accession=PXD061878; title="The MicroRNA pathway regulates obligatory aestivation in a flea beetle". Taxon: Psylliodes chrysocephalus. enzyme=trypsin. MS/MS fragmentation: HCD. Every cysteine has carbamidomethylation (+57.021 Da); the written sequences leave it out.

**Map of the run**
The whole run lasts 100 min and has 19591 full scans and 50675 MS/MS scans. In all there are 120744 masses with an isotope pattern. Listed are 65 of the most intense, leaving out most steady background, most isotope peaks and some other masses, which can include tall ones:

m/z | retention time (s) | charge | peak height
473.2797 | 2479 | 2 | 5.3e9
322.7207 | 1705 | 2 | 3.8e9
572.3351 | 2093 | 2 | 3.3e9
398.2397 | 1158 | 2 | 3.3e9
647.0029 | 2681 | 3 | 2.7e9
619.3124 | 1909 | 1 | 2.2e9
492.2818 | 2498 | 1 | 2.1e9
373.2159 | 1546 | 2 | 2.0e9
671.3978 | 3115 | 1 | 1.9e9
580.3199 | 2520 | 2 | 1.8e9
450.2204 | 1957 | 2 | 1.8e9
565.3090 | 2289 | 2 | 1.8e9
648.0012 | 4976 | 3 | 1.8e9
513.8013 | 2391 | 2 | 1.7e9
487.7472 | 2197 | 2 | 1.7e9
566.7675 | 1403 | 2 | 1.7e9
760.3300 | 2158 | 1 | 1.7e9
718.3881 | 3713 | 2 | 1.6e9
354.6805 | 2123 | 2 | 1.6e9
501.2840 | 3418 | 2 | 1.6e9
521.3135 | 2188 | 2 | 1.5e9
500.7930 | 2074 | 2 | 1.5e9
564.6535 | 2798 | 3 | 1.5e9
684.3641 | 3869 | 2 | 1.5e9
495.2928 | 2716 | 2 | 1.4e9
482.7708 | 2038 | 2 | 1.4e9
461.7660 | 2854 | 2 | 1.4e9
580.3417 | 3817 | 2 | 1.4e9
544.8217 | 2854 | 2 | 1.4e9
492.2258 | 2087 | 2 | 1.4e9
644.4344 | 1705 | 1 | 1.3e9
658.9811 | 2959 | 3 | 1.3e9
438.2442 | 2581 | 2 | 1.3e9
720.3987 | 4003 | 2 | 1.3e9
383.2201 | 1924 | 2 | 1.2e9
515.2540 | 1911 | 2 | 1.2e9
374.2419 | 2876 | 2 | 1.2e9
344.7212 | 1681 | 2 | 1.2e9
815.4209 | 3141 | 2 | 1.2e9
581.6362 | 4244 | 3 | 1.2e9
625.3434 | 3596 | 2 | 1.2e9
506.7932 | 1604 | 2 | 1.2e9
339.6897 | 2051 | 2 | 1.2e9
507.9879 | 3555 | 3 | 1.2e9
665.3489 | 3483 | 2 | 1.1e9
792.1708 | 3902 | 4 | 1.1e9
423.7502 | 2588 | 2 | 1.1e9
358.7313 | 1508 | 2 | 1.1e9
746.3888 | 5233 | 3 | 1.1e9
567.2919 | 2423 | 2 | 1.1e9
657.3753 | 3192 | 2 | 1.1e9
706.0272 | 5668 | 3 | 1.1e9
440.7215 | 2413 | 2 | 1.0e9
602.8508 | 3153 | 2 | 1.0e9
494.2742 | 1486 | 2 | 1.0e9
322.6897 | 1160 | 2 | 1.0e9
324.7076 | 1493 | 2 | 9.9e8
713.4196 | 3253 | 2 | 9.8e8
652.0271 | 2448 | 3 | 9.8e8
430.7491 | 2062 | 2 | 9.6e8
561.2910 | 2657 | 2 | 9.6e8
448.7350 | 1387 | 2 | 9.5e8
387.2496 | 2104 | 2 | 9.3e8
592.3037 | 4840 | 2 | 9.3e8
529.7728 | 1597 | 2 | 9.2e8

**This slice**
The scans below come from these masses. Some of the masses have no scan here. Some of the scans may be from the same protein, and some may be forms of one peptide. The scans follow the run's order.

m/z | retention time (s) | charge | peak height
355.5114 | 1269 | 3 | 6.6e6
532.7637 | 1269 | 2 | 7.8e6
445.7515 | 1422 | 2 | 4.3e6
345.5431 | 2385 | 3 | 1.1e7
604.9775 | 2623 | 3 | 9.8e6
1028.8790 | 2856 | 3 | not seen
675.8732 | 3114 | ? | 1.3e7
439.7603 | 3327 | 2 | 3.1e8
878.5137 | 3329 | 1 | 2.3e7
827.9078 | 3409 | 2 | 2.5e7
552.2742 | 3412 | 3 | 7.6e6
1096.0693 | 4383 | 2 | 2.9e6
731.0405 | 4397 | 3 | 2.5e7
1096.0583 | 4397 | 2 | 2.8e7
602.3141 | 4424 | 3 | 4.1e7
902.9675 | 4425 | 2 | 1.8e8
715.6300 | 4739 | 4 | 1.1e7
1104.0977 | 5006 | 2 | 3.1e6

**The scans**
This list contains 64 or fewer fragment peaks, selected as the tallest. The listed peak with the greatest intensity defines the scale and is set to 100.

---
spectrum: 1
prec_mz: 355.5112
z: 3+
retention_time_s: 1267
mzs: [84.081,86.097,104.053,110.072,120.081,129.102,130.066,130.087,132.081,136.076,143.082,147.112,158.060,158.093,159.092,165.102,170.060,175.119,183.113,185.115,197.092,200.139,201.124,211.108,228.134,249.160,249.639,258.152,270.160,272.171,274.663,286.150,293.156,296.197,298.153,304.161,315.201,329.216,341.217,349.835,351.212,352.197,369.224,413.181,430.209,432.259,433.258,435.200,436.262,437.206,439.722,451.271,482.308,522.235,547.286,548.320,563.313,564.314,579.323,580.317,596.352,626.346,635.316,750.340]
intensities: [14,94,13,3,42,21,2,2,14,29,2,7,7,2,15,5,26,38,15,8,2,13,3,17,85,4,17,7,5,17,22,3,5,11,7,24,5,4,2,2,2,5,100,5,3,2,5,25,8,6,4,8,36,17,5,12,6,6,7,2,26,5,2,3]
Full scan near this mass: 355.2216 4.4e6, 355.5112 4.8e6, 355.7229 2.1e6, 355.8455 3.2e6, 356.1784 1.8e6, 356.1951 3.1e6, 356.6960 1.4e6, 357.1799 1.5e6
First choice: WKDISMER
Confidence: 0.99
Protein: Electron transfer flavoprotein-ubiquinone oxidoreductase (PSYICH_LOCUS3853, A0A9P0CIP4)
Peak assignments:
y1: 175.119
y2: 304.161
y3: 435.200
y4: 522.235
y5: 635.316
y6: 750.340
y7++: 439.722
b2++: 158.093
b3: 430.209
y2-H2O: 286.150
b2-NH3: 298.153
b3-NH3: 413.181
precursor-NH3+++: 349.835
Imm-K-NH3: 84.081
Imm-L/I: 86.097
Imm-M: 104.053
Imm-W: 159.092

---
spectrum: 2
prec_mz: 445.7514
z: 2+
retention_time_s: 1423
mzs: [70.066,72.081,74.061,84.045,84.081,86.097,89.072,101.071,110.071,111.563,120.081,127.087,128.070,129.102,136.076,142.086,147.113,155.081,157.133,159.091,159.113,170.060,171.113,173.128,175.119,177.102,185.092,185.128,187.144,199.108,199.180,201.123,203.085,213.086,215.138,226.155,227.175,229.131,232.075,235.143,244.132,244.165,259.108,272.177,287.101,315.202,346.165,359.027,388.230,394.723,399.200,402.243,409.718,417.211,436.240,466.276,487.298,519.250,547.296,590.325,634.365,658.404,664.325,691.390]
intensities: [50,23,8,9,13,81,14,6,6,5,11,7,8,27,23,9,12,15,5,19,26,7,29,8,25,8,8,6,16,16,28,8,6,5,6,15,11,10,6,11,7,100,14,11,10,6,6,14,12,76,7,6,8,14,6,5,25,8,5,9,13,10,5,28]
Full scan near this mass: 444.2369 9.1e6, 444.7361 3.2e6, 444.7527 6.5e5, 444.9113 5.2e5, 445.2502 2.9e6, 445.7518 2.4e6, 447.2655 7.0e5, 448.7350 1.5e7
First choice: TPGSMRLK as its M+1 isotope
Confidence: 0.95
Protein: Actin-like protein 6A (PSYICH_LOCUS15321, A0A9P0GMV0)
Peak assignments:
y1: 147.113
y5: 634.365
y6: 691.390
y7++: 394.723
b2: 199.108
y1-H2O: 129.102
a1: 74.061
a2: 171.113
precursor-H2O++: 436.240
Imm-P: 70.066
Imm-K-NH3: 84.081
Imm-L/I: 86.097

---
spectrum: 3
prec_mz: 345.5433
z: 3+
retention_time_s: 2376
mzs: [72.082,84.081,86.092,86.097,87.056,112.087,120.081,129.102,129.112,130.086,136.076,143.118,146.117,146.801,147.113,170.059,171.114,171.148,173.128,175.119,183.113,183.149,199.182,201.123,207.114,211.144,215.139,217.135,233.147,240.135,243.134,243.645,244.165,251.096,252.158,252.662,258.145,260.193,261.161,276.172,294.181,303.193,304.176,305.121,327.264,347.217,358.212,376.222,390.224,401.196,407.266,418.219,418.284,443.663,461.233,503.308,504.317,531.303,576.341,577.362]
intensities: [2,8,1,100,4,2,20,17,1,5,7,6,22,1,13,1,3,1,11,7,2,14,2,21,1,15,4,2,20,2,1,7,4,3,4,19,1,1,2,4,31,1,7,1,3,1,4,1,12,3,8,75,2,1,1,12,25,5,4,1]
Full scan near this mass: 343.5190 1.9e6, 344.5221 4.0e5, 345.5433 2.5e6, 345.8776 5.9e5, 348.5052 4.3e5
First choice: RFNIPIFK
Confidence: 0.99
Protein: Electron transfer flavoprotein-ubiquinone oxidoreductase (PSYICH_LOCUS3853, A0A9P0CIP4)
Peak assignments:
y1: 147.113
y2: 294.181
y3: 407.266
y4: 504.317
y4++: 252.662
b2: 304.176
b3: 418.219
b4: 531.303
y1-H2O: 129.102
y1-NH3: 130.086
y2-H2O: 276.172
b3-NH3: 401.196
a1: 129.112
a3: 390.224
a4: 503.308
int. IP-CO: 183.149
int. IP: 211.144
int. IF: 261.161
int. PIF: 358.212
Imm-K-NH3: 84.081
Imm-L/I: 86.097
Imm-N: 87.056
Imm-R-NH3: 112.087
Imm-F: 120.081

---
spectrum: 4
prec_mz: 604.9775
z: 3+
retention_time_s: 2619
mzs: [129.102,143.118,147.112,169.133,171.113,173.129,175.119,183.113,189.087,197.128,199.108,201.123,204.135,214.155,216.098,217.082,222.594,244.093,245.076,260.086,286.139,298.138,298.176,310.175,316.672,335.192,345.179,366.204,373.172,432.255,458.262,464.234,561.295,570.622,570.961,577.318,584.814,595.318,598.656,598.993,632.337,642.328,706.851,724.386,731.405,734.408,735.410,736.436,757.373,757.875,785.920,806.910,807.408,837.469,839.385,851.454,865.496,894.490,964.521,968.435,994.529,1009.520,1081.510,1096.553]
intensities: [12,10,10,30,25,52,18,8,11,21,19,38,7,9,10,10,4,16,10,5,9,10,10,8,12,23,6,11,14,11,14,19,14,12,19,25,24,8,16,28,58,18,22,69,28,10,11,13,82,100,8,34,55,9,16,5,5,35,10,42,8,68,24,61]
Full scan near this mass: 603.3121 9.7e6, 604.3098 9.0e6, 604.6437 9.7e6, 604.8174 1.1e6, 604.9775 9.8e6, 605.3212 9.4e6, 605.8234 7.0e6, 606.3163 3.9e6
First choice: TPVTEDSFGFLTANRR as its M+2 isotope
Confidence: 0.90
Protein: Electron transfer flavoprotein-ubiquinone oxidoreductase (PSYICH_LOCUS3853, A0A9P0CIP4)
Peak assignments:
y1: 175.119
y10++: 584.814
y11++: 642.328
y12++: 706.851
y13++: 757.373
y14++: 806.910
y15+++: 570.622
b2: 199.108
b3: 298.176
a2: 171.113
y15+++ isotope: 570.961
y13++ isotope: 757.875
y14++ isotope: 807.408

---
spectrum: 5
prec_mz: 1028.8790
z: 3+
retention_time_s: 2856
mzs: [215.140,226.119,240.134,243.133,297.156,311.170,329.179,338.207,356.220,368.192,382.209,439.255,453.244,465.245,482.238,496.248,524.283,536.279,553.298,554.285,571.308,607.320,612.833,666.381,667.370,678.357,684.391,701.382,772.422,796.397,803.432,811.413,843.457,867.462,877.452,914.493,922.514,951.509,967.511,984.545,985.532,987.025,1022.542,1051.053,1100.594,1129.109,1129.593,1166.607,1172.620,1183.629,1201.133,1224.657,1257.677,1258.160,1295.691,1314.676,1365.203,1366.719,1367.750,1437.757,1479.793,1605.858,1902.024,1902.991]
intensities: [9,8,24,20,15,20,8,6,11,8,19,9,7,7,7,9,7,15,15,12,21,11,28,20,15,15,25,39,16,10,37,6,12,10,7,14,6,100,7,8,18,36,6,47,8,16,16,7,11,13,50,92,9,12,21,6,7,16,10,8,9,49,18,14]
First choice: ELITNIGSGVGAAPAGAPAAAAPAAAAAAPAKEEK
Confidence: 0.99
Protein: Large ribosomal subunit protein P1 (PSYICH_LOCUS11176, A0A9P0D725)
Peak assignments:
y6: 701.382
y7: 772.422
y8: 843.457
y9: 914.493
y10: 985.532
y13: 1224.657
y13++: 612.833
y14: 1295.691
y15: 1366.719
y16: 1437.757
y18: 1605.858
y18++: 803.432
y20++: 867.462
y22: 1902.024
y22++: 951.509
y23++: 987.025
y24++: 1022.542
y25++: 1051.053
y26++: 1100.594
y27++: 1129.109
y28++: 1172.620
y29++: 1201.133
y30++: 1257.677
y31++: 1314.676
y32++: 1365.203
b2: 243.133
b3: 356.220
b5: 571.308
b6: 684.391
b10: 984.545
b13: 1183.629
b17: 1479.793
b3-H2O: 338.207
b4-H2O: 439.255
b5-H2O: 553.298
b5-NH3: 554.285
b6-H2O: 666.381
b6-NH3: 667.370
b8-NH3: 811.413
b10-NH3: 967.511
b13-NH3: 1166.607
a2: 215.140
int. PAG: 226.119
int. AAP: 240.134
int. GAAP: 297.156
int. AAPA: 311.170
int. ITN: 329.179
int. PAAAA: 382.209
int. PAAAAA: 453.244
int. PAGAPA: 465.245

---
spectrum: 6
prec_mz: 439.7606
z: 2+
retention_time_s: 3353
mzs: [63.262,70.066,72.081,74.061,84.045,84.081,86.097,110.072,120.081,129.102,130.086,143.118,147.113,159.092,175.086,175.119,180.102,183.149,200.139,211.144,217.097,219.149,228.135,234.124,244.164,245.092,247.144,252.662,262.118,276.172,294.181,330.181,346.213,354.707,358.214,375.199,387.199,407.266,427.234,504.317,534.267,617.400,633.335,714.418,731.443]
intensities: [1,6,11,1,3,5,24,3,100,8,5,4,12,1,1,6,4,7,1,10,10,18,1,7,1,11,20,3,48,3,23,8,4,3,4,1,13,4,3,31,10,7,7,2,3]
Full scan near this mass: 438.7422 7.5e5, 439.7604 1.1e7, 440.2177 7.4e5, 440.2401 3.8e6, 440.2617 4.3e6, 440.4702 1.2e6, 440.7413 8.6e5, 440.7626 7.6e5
Compared with scan 3, this peptide measures about 156.10 Da lighter. The peaks in common include scan 3's y1, y2, y3, y4 and y4++. Shifted by that mass: scan 3's b3 to 262.118 (b2 here), b4 to 375.199 (b3 here).
First choice: FNIPIFK
Confidence: 0.99
Protein: Electron transfer flavoprotein-ubiquinone oxidoreductase (PSYICH_LOCUS3853, A0A9P0CIP4)
Peak assignments:
y1: 147.113
y2: 294.181
y3: 407.266
y4: 504.317
y4++: 252.662
y5: 617.400
y6: 731.443
b2: 262.118
b3: 375.199
y1-H2O: 129.102
y1-NH3: 130.086
y2-H2O: 276.172
y6-NH3: 714.418
b2-NH3: 245.092
a2: 234.124
int. IP-CO: 183.149
int. NI-CO: 200.139
int. IP: 211.144
int. NI: 228.135
int. PIF: 358.214
Imm-P: 70.066
Imm-K-NH3: 84.081
Imm-L/I: 86.097
Imm-F: 120.081

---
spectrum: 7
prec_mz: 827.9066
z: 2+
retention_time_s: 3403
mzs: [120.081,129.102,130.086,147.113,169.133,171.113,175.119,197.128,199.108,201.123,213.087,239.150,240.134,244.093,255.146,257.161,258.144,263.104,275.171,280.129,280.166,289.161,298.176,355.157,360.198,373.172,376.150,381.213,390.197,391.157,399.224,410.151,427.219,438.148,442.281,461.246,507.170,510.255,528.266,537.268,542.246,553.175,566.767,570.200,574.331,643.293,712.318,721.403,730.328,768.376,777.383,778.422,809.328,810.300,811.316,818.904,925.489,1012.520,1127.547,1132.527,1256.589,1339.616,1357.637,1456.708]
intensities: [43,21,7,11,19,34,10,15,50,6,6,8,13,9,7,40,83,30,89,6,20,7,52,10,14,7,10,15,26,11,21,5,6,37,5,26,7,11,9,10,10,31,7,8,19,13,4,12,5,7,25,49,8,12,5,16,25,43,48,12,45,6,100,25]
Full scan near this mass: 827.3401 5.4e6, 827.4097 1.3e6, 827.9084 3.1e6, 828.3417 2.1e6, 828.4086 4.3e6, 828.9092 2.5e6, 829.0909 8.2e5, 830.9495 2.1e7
First choice: TPVTEDSFGFLTANR
Confidence: 0.99
Protein: Electron transfer flavoprotein-ubiquinone oxidoreductase (PSYICH_LOCUS3853, A0A9P0CIP4)
Peak assignments:
y1: 175.119
y2: 289.161
y3: 360.198
y4: 461.246
y5: 574.331
y6: 721.403
y7: 778.422
y8: 925.489
y9: 1012.520
y10: 1127.547
y11: 1256.589
y12: 1357.637
y13: 1456.708
y14++: 777.383
b2: 199.108
b3: 298.176
b4: 399.224
b5: 528.266
b6: 643.293
b7: 730.328
y12-H2O: 1339.616
y14-H2O++: 768.376
b3-H2O: 280.166
b4-H2O: 381.213
b5-H2O: 510.255
b7-H2O: 712.318
a2: 171.113
precursor-H2O++: 818.904
int. PV-CO: 169.133
int. PV: 197.128
int. VT: 201.123
int. PVTE: 427.219
int. PVTED: 542.246
Imm-F: 120.081

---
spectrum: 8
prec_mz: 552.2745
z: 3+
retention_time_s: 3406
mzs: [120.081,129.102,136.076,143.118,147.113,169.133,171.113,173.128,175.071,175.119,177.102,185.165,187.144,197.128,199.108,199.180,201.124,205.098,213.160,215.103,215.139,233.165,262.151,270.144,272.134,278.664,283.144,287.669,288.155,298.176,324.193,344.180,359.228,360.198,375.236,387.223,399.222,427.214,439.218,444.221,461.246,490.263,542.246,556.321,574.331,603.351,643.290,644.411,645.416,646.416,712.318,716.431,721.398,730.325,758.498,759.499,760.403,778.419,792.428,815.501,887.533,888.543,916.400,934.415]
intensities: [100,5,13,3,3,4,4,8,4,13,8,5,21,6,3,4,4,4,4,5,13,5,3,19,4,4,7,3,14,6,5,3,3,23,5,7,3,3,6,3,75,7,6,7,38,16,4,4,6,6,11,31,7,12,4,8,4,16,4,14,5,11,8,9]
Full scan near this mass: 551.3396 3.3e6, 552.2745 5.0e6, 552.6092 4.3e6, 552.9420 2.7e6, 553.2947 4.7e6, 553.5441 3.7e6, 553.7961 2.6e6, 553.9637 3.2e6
The same neutral mass as scan 7, in a different charge state and at about the same time. Shared peaks include that scan's b6, b7, y1, y3, y4, y5, y6 and y7.
First choice: TPVTEDSFGFLTANR
Confidence: 0.99
Protein: Electron transfer flavoprotein-ubiquinone oxidoreductase (PSYICH_LOCUS3853, A0A9P0CIP4)
Peak assignments:
y1: 175.119
y3: 360.198
y4: 461.246
y5: 574.331
y5++: 287.669
y6: 721.398
y7: 778.419
b2: 199.108
b3: 298.176
b4: 399.222
b6: 643.290
b7: 730.325
b9: 934.415
y2-NH3: 272.134
y4-NH3: 444.221
y5-H2O: 556.321
y5-H2O++: 278.664
y7-H2O: 760.403
b7-H2O: 712.318
b9-H2O: 916.400
a2: 171.113
int. PV-CO: 169.133
int. VT-CO: 173.128
int. FG-CO: 177.102
int. LT-CO: 187.144
int. PV: 197.128
int. VT: 201.124
int. FG: 205.098
int. LT: 215.139
int. PVTED: 542.246
Imm-F: 120.081
Likely interfering peptide: SSLVILDLSR (2+, m/z 551.83): b2 175.071, y2 262.151, b3 288.155, y3 375.236, b4 387.223, y4 490.263, y6 716.431, y7 815.501

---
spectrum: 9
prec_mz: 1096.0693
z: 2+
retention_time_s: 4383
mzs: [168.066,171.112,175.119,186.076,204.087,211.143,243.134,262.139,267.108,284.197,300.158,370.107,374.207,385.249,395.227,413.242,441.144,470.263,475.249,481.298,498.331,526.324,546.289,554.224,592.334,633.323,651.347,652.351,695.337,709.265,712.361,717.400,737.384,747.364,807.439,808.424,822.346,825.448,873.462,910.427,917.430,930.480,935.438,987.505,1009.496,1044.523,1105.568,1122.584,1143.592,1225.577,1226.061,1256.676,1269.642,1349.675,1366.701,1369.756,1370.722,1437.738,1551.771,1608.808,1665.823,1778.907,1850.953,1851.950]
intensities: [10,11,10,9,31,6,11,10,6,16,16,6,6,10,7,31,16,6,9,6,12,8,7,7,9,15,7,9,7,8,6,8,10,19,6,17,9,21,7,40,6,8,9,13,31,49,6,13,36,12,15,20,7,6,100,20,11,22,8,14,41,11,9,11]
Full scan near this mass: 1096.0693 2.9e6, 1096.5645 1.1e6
First choice: FTDETDILIVGGGPAGMSAAIR
Confidence: 0.90
Protein: Electron transfer flavoprotein-ubiquinone oxidoreductase (PSYICH_LOCUS3853, A0A9P0CIP4)
Peak assignments:
y1: 175.119
y9: 873.462
y10: 930.480
y11: 987.505
y12: 1044.523
y13: 1143.592
y14: 1256.676
y15: 1369.756
b6: 709.265
b7: 822.346
b8: 935.438
b8-H2O: 917.430

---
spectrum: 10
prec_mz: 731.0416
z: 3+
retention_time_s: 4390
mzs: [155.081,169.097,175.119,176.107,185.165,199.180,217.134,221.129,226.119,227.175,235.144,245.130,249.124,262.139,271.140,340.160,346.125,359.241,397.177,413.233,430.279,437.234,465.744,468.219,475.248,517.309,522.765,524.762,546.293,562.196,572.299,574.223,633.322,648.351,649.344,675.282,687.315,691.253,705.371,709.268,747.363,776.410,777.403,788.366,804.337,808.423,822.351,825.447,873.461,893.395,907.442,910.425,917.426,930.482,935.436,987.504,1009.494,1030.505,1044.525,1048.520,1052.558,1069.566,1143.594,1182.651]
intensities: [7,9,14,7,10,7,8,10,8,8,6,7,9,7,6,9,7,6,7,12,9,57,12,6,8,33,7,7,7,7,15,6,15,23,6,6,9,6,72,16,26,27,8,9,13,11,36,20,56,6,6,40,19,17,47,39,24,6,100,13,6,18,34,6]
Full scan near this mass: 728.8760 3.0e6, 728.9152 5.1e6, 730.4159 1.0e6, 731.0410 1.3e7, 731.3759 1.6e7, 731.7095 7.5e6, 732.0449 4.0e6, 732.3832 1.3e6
The same neutral mass as scan 9, at another charge and at about the same time. Recurring here: that scan's b7, b8, y1, y9, y10, y11, y12 and y13.
First choice: FTDETDILIVGGGPAGMSAAIR
Confidence: 0.99
Protein: Electron transfer flavoprotein-ubiquinone oxidoreductase (PSYICH_LOCUS3853, A0A9P0CIP4)
Peak assignments:
y1: 175.119
y3: 359.241
y4: 430.279
y5: 517.309
y6: 648.351
y7: 705.371
y8: 776.410
y9: 873.461
y9++: 437.234
y10: 930.482
y10++: 465.744
y11: 987.504
y12: 1044.525
y12++: 522.765
y13: 1143.594
y13++: 572.299
b2: 249.124
b6: 709.268
b7: 822.351
b8: 935.436
b9: 1048.520
b6-H2O: 691.253
b7-H2O: 804.337
b8-H2O: 917.426
b9-H2O: 1030.505
a2: 221.129
a8: 907.442
int. GP: 155.081
int. PA: 169.097
int. IL-CO: 199.180
int. GPA: 226.119
int. IL: 227.175
int. VGGG: 271.140
int. TDE: 346.125

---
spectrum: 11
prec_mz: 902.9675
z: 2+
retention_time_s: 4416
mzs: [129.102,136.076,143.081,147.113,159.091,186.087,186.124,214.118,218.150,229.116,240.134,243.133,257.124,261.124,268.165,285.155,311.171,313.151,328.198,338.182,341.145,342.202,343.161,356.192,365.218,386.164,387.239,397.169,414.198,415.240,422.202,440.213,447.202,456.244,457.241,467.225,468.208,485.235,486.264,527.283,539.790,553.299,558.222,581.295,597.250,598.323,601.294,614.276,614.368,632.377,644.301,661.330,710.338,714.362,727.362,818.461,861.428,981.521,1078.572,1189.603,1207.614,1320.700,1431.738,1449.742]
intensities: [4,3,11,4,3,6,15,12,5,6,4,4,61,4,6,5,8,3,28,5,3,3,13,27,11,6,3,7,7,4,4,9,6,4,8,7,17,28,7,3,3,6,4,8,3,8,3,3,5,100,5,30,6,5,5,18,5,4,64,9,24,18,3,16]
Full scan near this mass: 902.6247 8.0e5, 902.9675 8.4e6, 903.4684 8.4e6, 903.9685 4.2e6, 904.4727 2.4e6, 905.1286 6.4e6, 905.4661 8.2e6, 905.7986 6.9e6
First choice: AANVEIEPYWPGLFAK
Confidence: 0.99
Protein: Large ribosomal subunit protein P1 (PSYICH_LOCUS11176, A0A9P0D725)
Peak assignments:
y1: 147.113
y2: 218.150
y3: 365.218
y6: 632.377
y7: 818.461
y8: 981.521
y9: 1078.572
y9++: 539.790
y10: 1207.614
y11: 1320.700
y12: 1449.742
b2: 143.081
b3: 257.124
b4: 356.192
b5: 485.235
b6: 598.323
b7: 727.362
y1-H2O: 129.102
y10-H2O: 1189.603
y12-H2O: 1431.738
b4-H2O: 338.182
b5-H2O: 467.225
b5-NH3: 468.208
b6-NH3: 581.295
b7-NH3: 710.338
a4: 328.198
a5: 457.241
int. AN: 186.087
int. NV-CO: 186.124
int. NV: 214.118
int. VE: 229.116
int. EI: 243.133
int. PY: 261.124
int. PGL: 268.165
int. ANV: 285.155
int. VEI: 342.202
int. NVE: 343.161
int. ANVE: 414.198
int. PYW: 447.202
int. NVEI: 456.244
int. PYWPGL: 714.362
Imm-Y: 136.076
Imm-W: 159.091

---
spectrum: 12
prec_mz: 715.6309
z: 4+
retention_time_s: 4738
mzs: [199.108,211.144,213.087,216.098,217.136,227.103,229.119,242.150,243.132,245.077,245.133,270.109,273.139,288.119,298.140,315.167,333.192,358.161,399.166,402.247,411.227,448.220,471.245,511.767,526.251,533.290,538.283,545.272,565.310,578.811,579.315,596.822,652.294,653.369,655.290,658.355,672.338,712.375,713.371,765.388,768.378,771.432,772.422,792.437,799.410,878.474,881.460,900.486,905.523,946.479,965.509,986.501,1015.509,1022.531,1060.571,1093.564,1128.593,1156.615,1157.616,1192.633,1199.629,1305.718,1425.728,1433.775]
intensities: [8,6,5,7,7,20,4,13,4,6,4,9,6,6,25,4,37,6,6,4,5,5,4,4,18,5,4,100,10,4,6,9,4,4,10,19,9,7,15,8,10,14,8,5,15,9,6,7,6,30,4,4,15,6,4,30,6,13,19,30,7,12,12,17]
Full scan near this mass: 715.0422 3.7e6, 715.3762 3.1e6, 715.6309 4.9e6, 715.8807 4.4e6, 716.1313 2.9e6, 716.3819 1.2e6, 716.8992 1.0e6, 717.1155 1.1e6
First choice: ASEIGGHILSGAVIQPEALDELIPDWK as its M+1 isotope
Confidence: 0.99
Protein: Electron transfer flavoprotein-ubiquinone oxidoreductase (PSYICH_LOCUS3853, A0A9P0CIP4)
Peak assignments:
y2: 333.192
y3: 448.220
y4: 545.272
y4++: 273.139
y5: 658.355
y6: 771.432
y7: 900.486
y8: 1015.509
y9: 1128.593
y10: 1199.629
y12: 1425.728
y12++: 713.371
b3: 288.119
b8: 765.388
b9: 878.474
b10: 965.509
b11: 1022.531
b11++: 511.767
b12: 1093.564
b13: 1192.633
b13++: 596.822
b14: 1305.718
b15: 1433.775
b23++: 1157.616
y3-NH3++: 216.098
b3-H2O: 270.109
b12-H2O++: 538.283
int. PE-CO: 199.108
int. IP: 211.144
int. PD: 213.087
int. PE: 227.103
int. LD: 229.119
int. IQ: 242.150
int. EI: 243.132
int. DE: 245.077
int. PEA: 298.140
int. SGAV: 315.167
int. LDE: 358.161
int. PDW: 399.166
int. PEAL: 411.227
int. LDEL: 471.245
int. PEALD: 526.251
int. PEALDE: 655.290

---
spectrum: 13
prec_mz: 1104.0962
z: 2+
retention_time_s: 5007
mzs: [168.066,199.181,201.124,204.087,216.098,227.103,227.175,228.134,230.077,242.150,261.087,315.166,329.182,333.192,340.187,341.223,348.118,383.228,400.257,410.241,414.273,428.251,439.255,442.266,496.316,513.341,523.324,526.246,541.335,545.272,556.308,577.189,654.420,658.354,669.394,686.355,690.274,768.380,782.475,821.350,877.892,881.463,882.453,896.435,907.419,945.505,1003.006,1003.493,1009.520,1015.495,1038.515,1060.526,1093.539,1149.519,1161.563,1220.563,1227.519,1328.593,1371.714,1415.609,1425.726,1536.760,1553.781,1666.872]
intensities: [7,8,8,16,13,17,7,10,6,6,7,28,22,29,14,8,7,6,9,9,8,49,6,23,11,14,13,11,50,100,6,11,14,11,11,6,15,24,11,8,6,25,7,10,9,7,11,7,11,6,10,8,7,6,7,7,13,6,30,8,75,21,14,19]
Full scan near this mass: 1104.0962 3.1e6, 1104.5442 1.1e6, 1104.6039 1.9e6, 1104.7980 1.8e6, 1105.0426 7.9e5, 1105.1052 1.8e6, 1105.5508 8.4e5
First choice: ILSGAVIQPEALDELIPDWK
Confidence: 0.90
Protein: Electron transfer flavoprotein-ubiquinone oxidoreductase (PSYICH_LOCUS3853, A0A9P0CIP4)
Peak assignments:
y2: 333.192
y4: 545.272
y5: 658.354
y12: 1425.726
y13: 1553.781
y14: 1666.872
b2: 227.175
b5: 442.266
b6: 541.335
b7: 654.420
b8: 782.475
y13-NH3: 1536.760
b6-H2O: 523.324
a2: 199.181
a5: 414.273
a6: 513.341
int. LS: 201.124
int. SGA: 216.098
int. PE: 227.103
int. GAV: 228.134
int. IQ: 242.150
int. SGAV: 315.166
int. LSGA: 329.182
int. LIPD: 439.255

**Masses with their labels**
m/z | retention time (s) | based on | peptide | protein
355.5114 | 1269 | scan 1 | WKDISMER | Electron transfer flavoprotein-ubiquinone oxidoreductase (A0A9P0CIP4)
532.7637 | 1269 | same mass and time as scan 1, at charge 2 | WKDISMER | Electron transfer flavoprotein-ubiquinone oxidoreductase (A0A9P0CIP4)
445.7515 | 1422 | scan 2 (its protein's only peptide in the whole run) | TPGSMRLK as its M+1 isotope | Actin-like protein 6A (A0A9P0GMV0) (rests on one peptide)
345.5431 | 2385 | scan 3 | RFNIPIFK | Electron transfer flavoprotein-ubiquinone oxidoreductase (A0A9P0CIP4)
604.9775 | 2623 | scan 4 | TPVTEDSFGFLTANRR as its M+2 isotope | Electron transfer flavoprotein-ubiquinone oxidoreductase (A0A9P0CIP4)
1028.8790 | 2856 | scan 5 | ELITNIGSGVGAAPAGAPAAAAPAAAAAAPAKEEK | Large ribosomal subunit protein P1 (A0A9P0D725)
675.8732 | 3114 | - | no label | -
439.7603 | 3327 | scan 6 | FNIPIFK | Electron transfer flavoprotein-ubiquinone oxidoreductase (A0A9P0CIP4)
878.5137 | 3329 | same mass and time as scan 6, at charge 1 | FNIPIFK | Electron transfer flavoprotein-ubiquinone oxidoreductase (A0A9P0CIP4)
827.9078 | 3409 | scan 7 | TPVTEDSFGFLTANR | Electron transfer flavoprotein-ubiquinone oxidoreductase (A0A9P0CIP4)
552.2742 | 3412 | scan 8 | TPVTEDSFGFLTANR | Electron transfer flavoprotein-ubiquinone oxidoreductase (A0A9P0CIP4)
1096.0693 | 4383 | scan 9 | FTDETDILIVGGGPAGMSAAIR | Electron transfer flavoprotein-ubiquinone oxidoreductase (A0A9P0CIP4)
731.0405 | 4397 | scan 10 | FTDETDILIVGGGPAGMSAAIR | Electron transfer flavoprotein-ubiquinone oxidoreductase (A0A9P0CIP4)
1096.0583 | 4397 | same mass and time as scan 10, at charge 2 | FTDETDILIVGGGPAGMSAAIR | Electron transfer flavoprotein-ubiquinone oxidoreductase (A0A9P0CIP4)
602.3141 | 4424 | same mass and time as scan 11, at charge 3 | AANVEIEPYWPGLFAK | Large ribosomal subunit protein P1 (A0A9P0D725)
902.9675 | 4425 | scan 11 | AANVEIEPYWPGLFAK | Large ribosomal subunit protein P1 (A0A9P0D725)
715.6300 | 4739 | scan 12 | ASEIGGHILSGAVIQPEALDELIPDWK as its M+1 isotope | Electron transfer flavoprotein-ubiquinone oxidoreductase (A0A9P0CIP4)
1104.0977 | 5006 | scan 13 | ILSGAVIQPEALDELIPDWK | Electron transfer flavoprotein-ubiquinone oxidoreductase (A0A9P0CIP4)

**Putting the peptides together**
- Scans 1, 3, 4, 6, 7, 8, 9, 10, 12 and 13: 8 peptides of Electron transfer flavoprotein-ubiquinone oxidoreductase (PSYICH_LOCUS3853, A0A9P0CIP4). These scans cover residues 40-69, 89-115 and 123-145 of its 597 residues.
- Scans 5 and 11: 2 peptides of Large ribosomal subunit protein P1 (PSYICH_LOCUS11176, A0A9P0D725). These scans cover residues 34-49 and 58-92 of its 111 residues.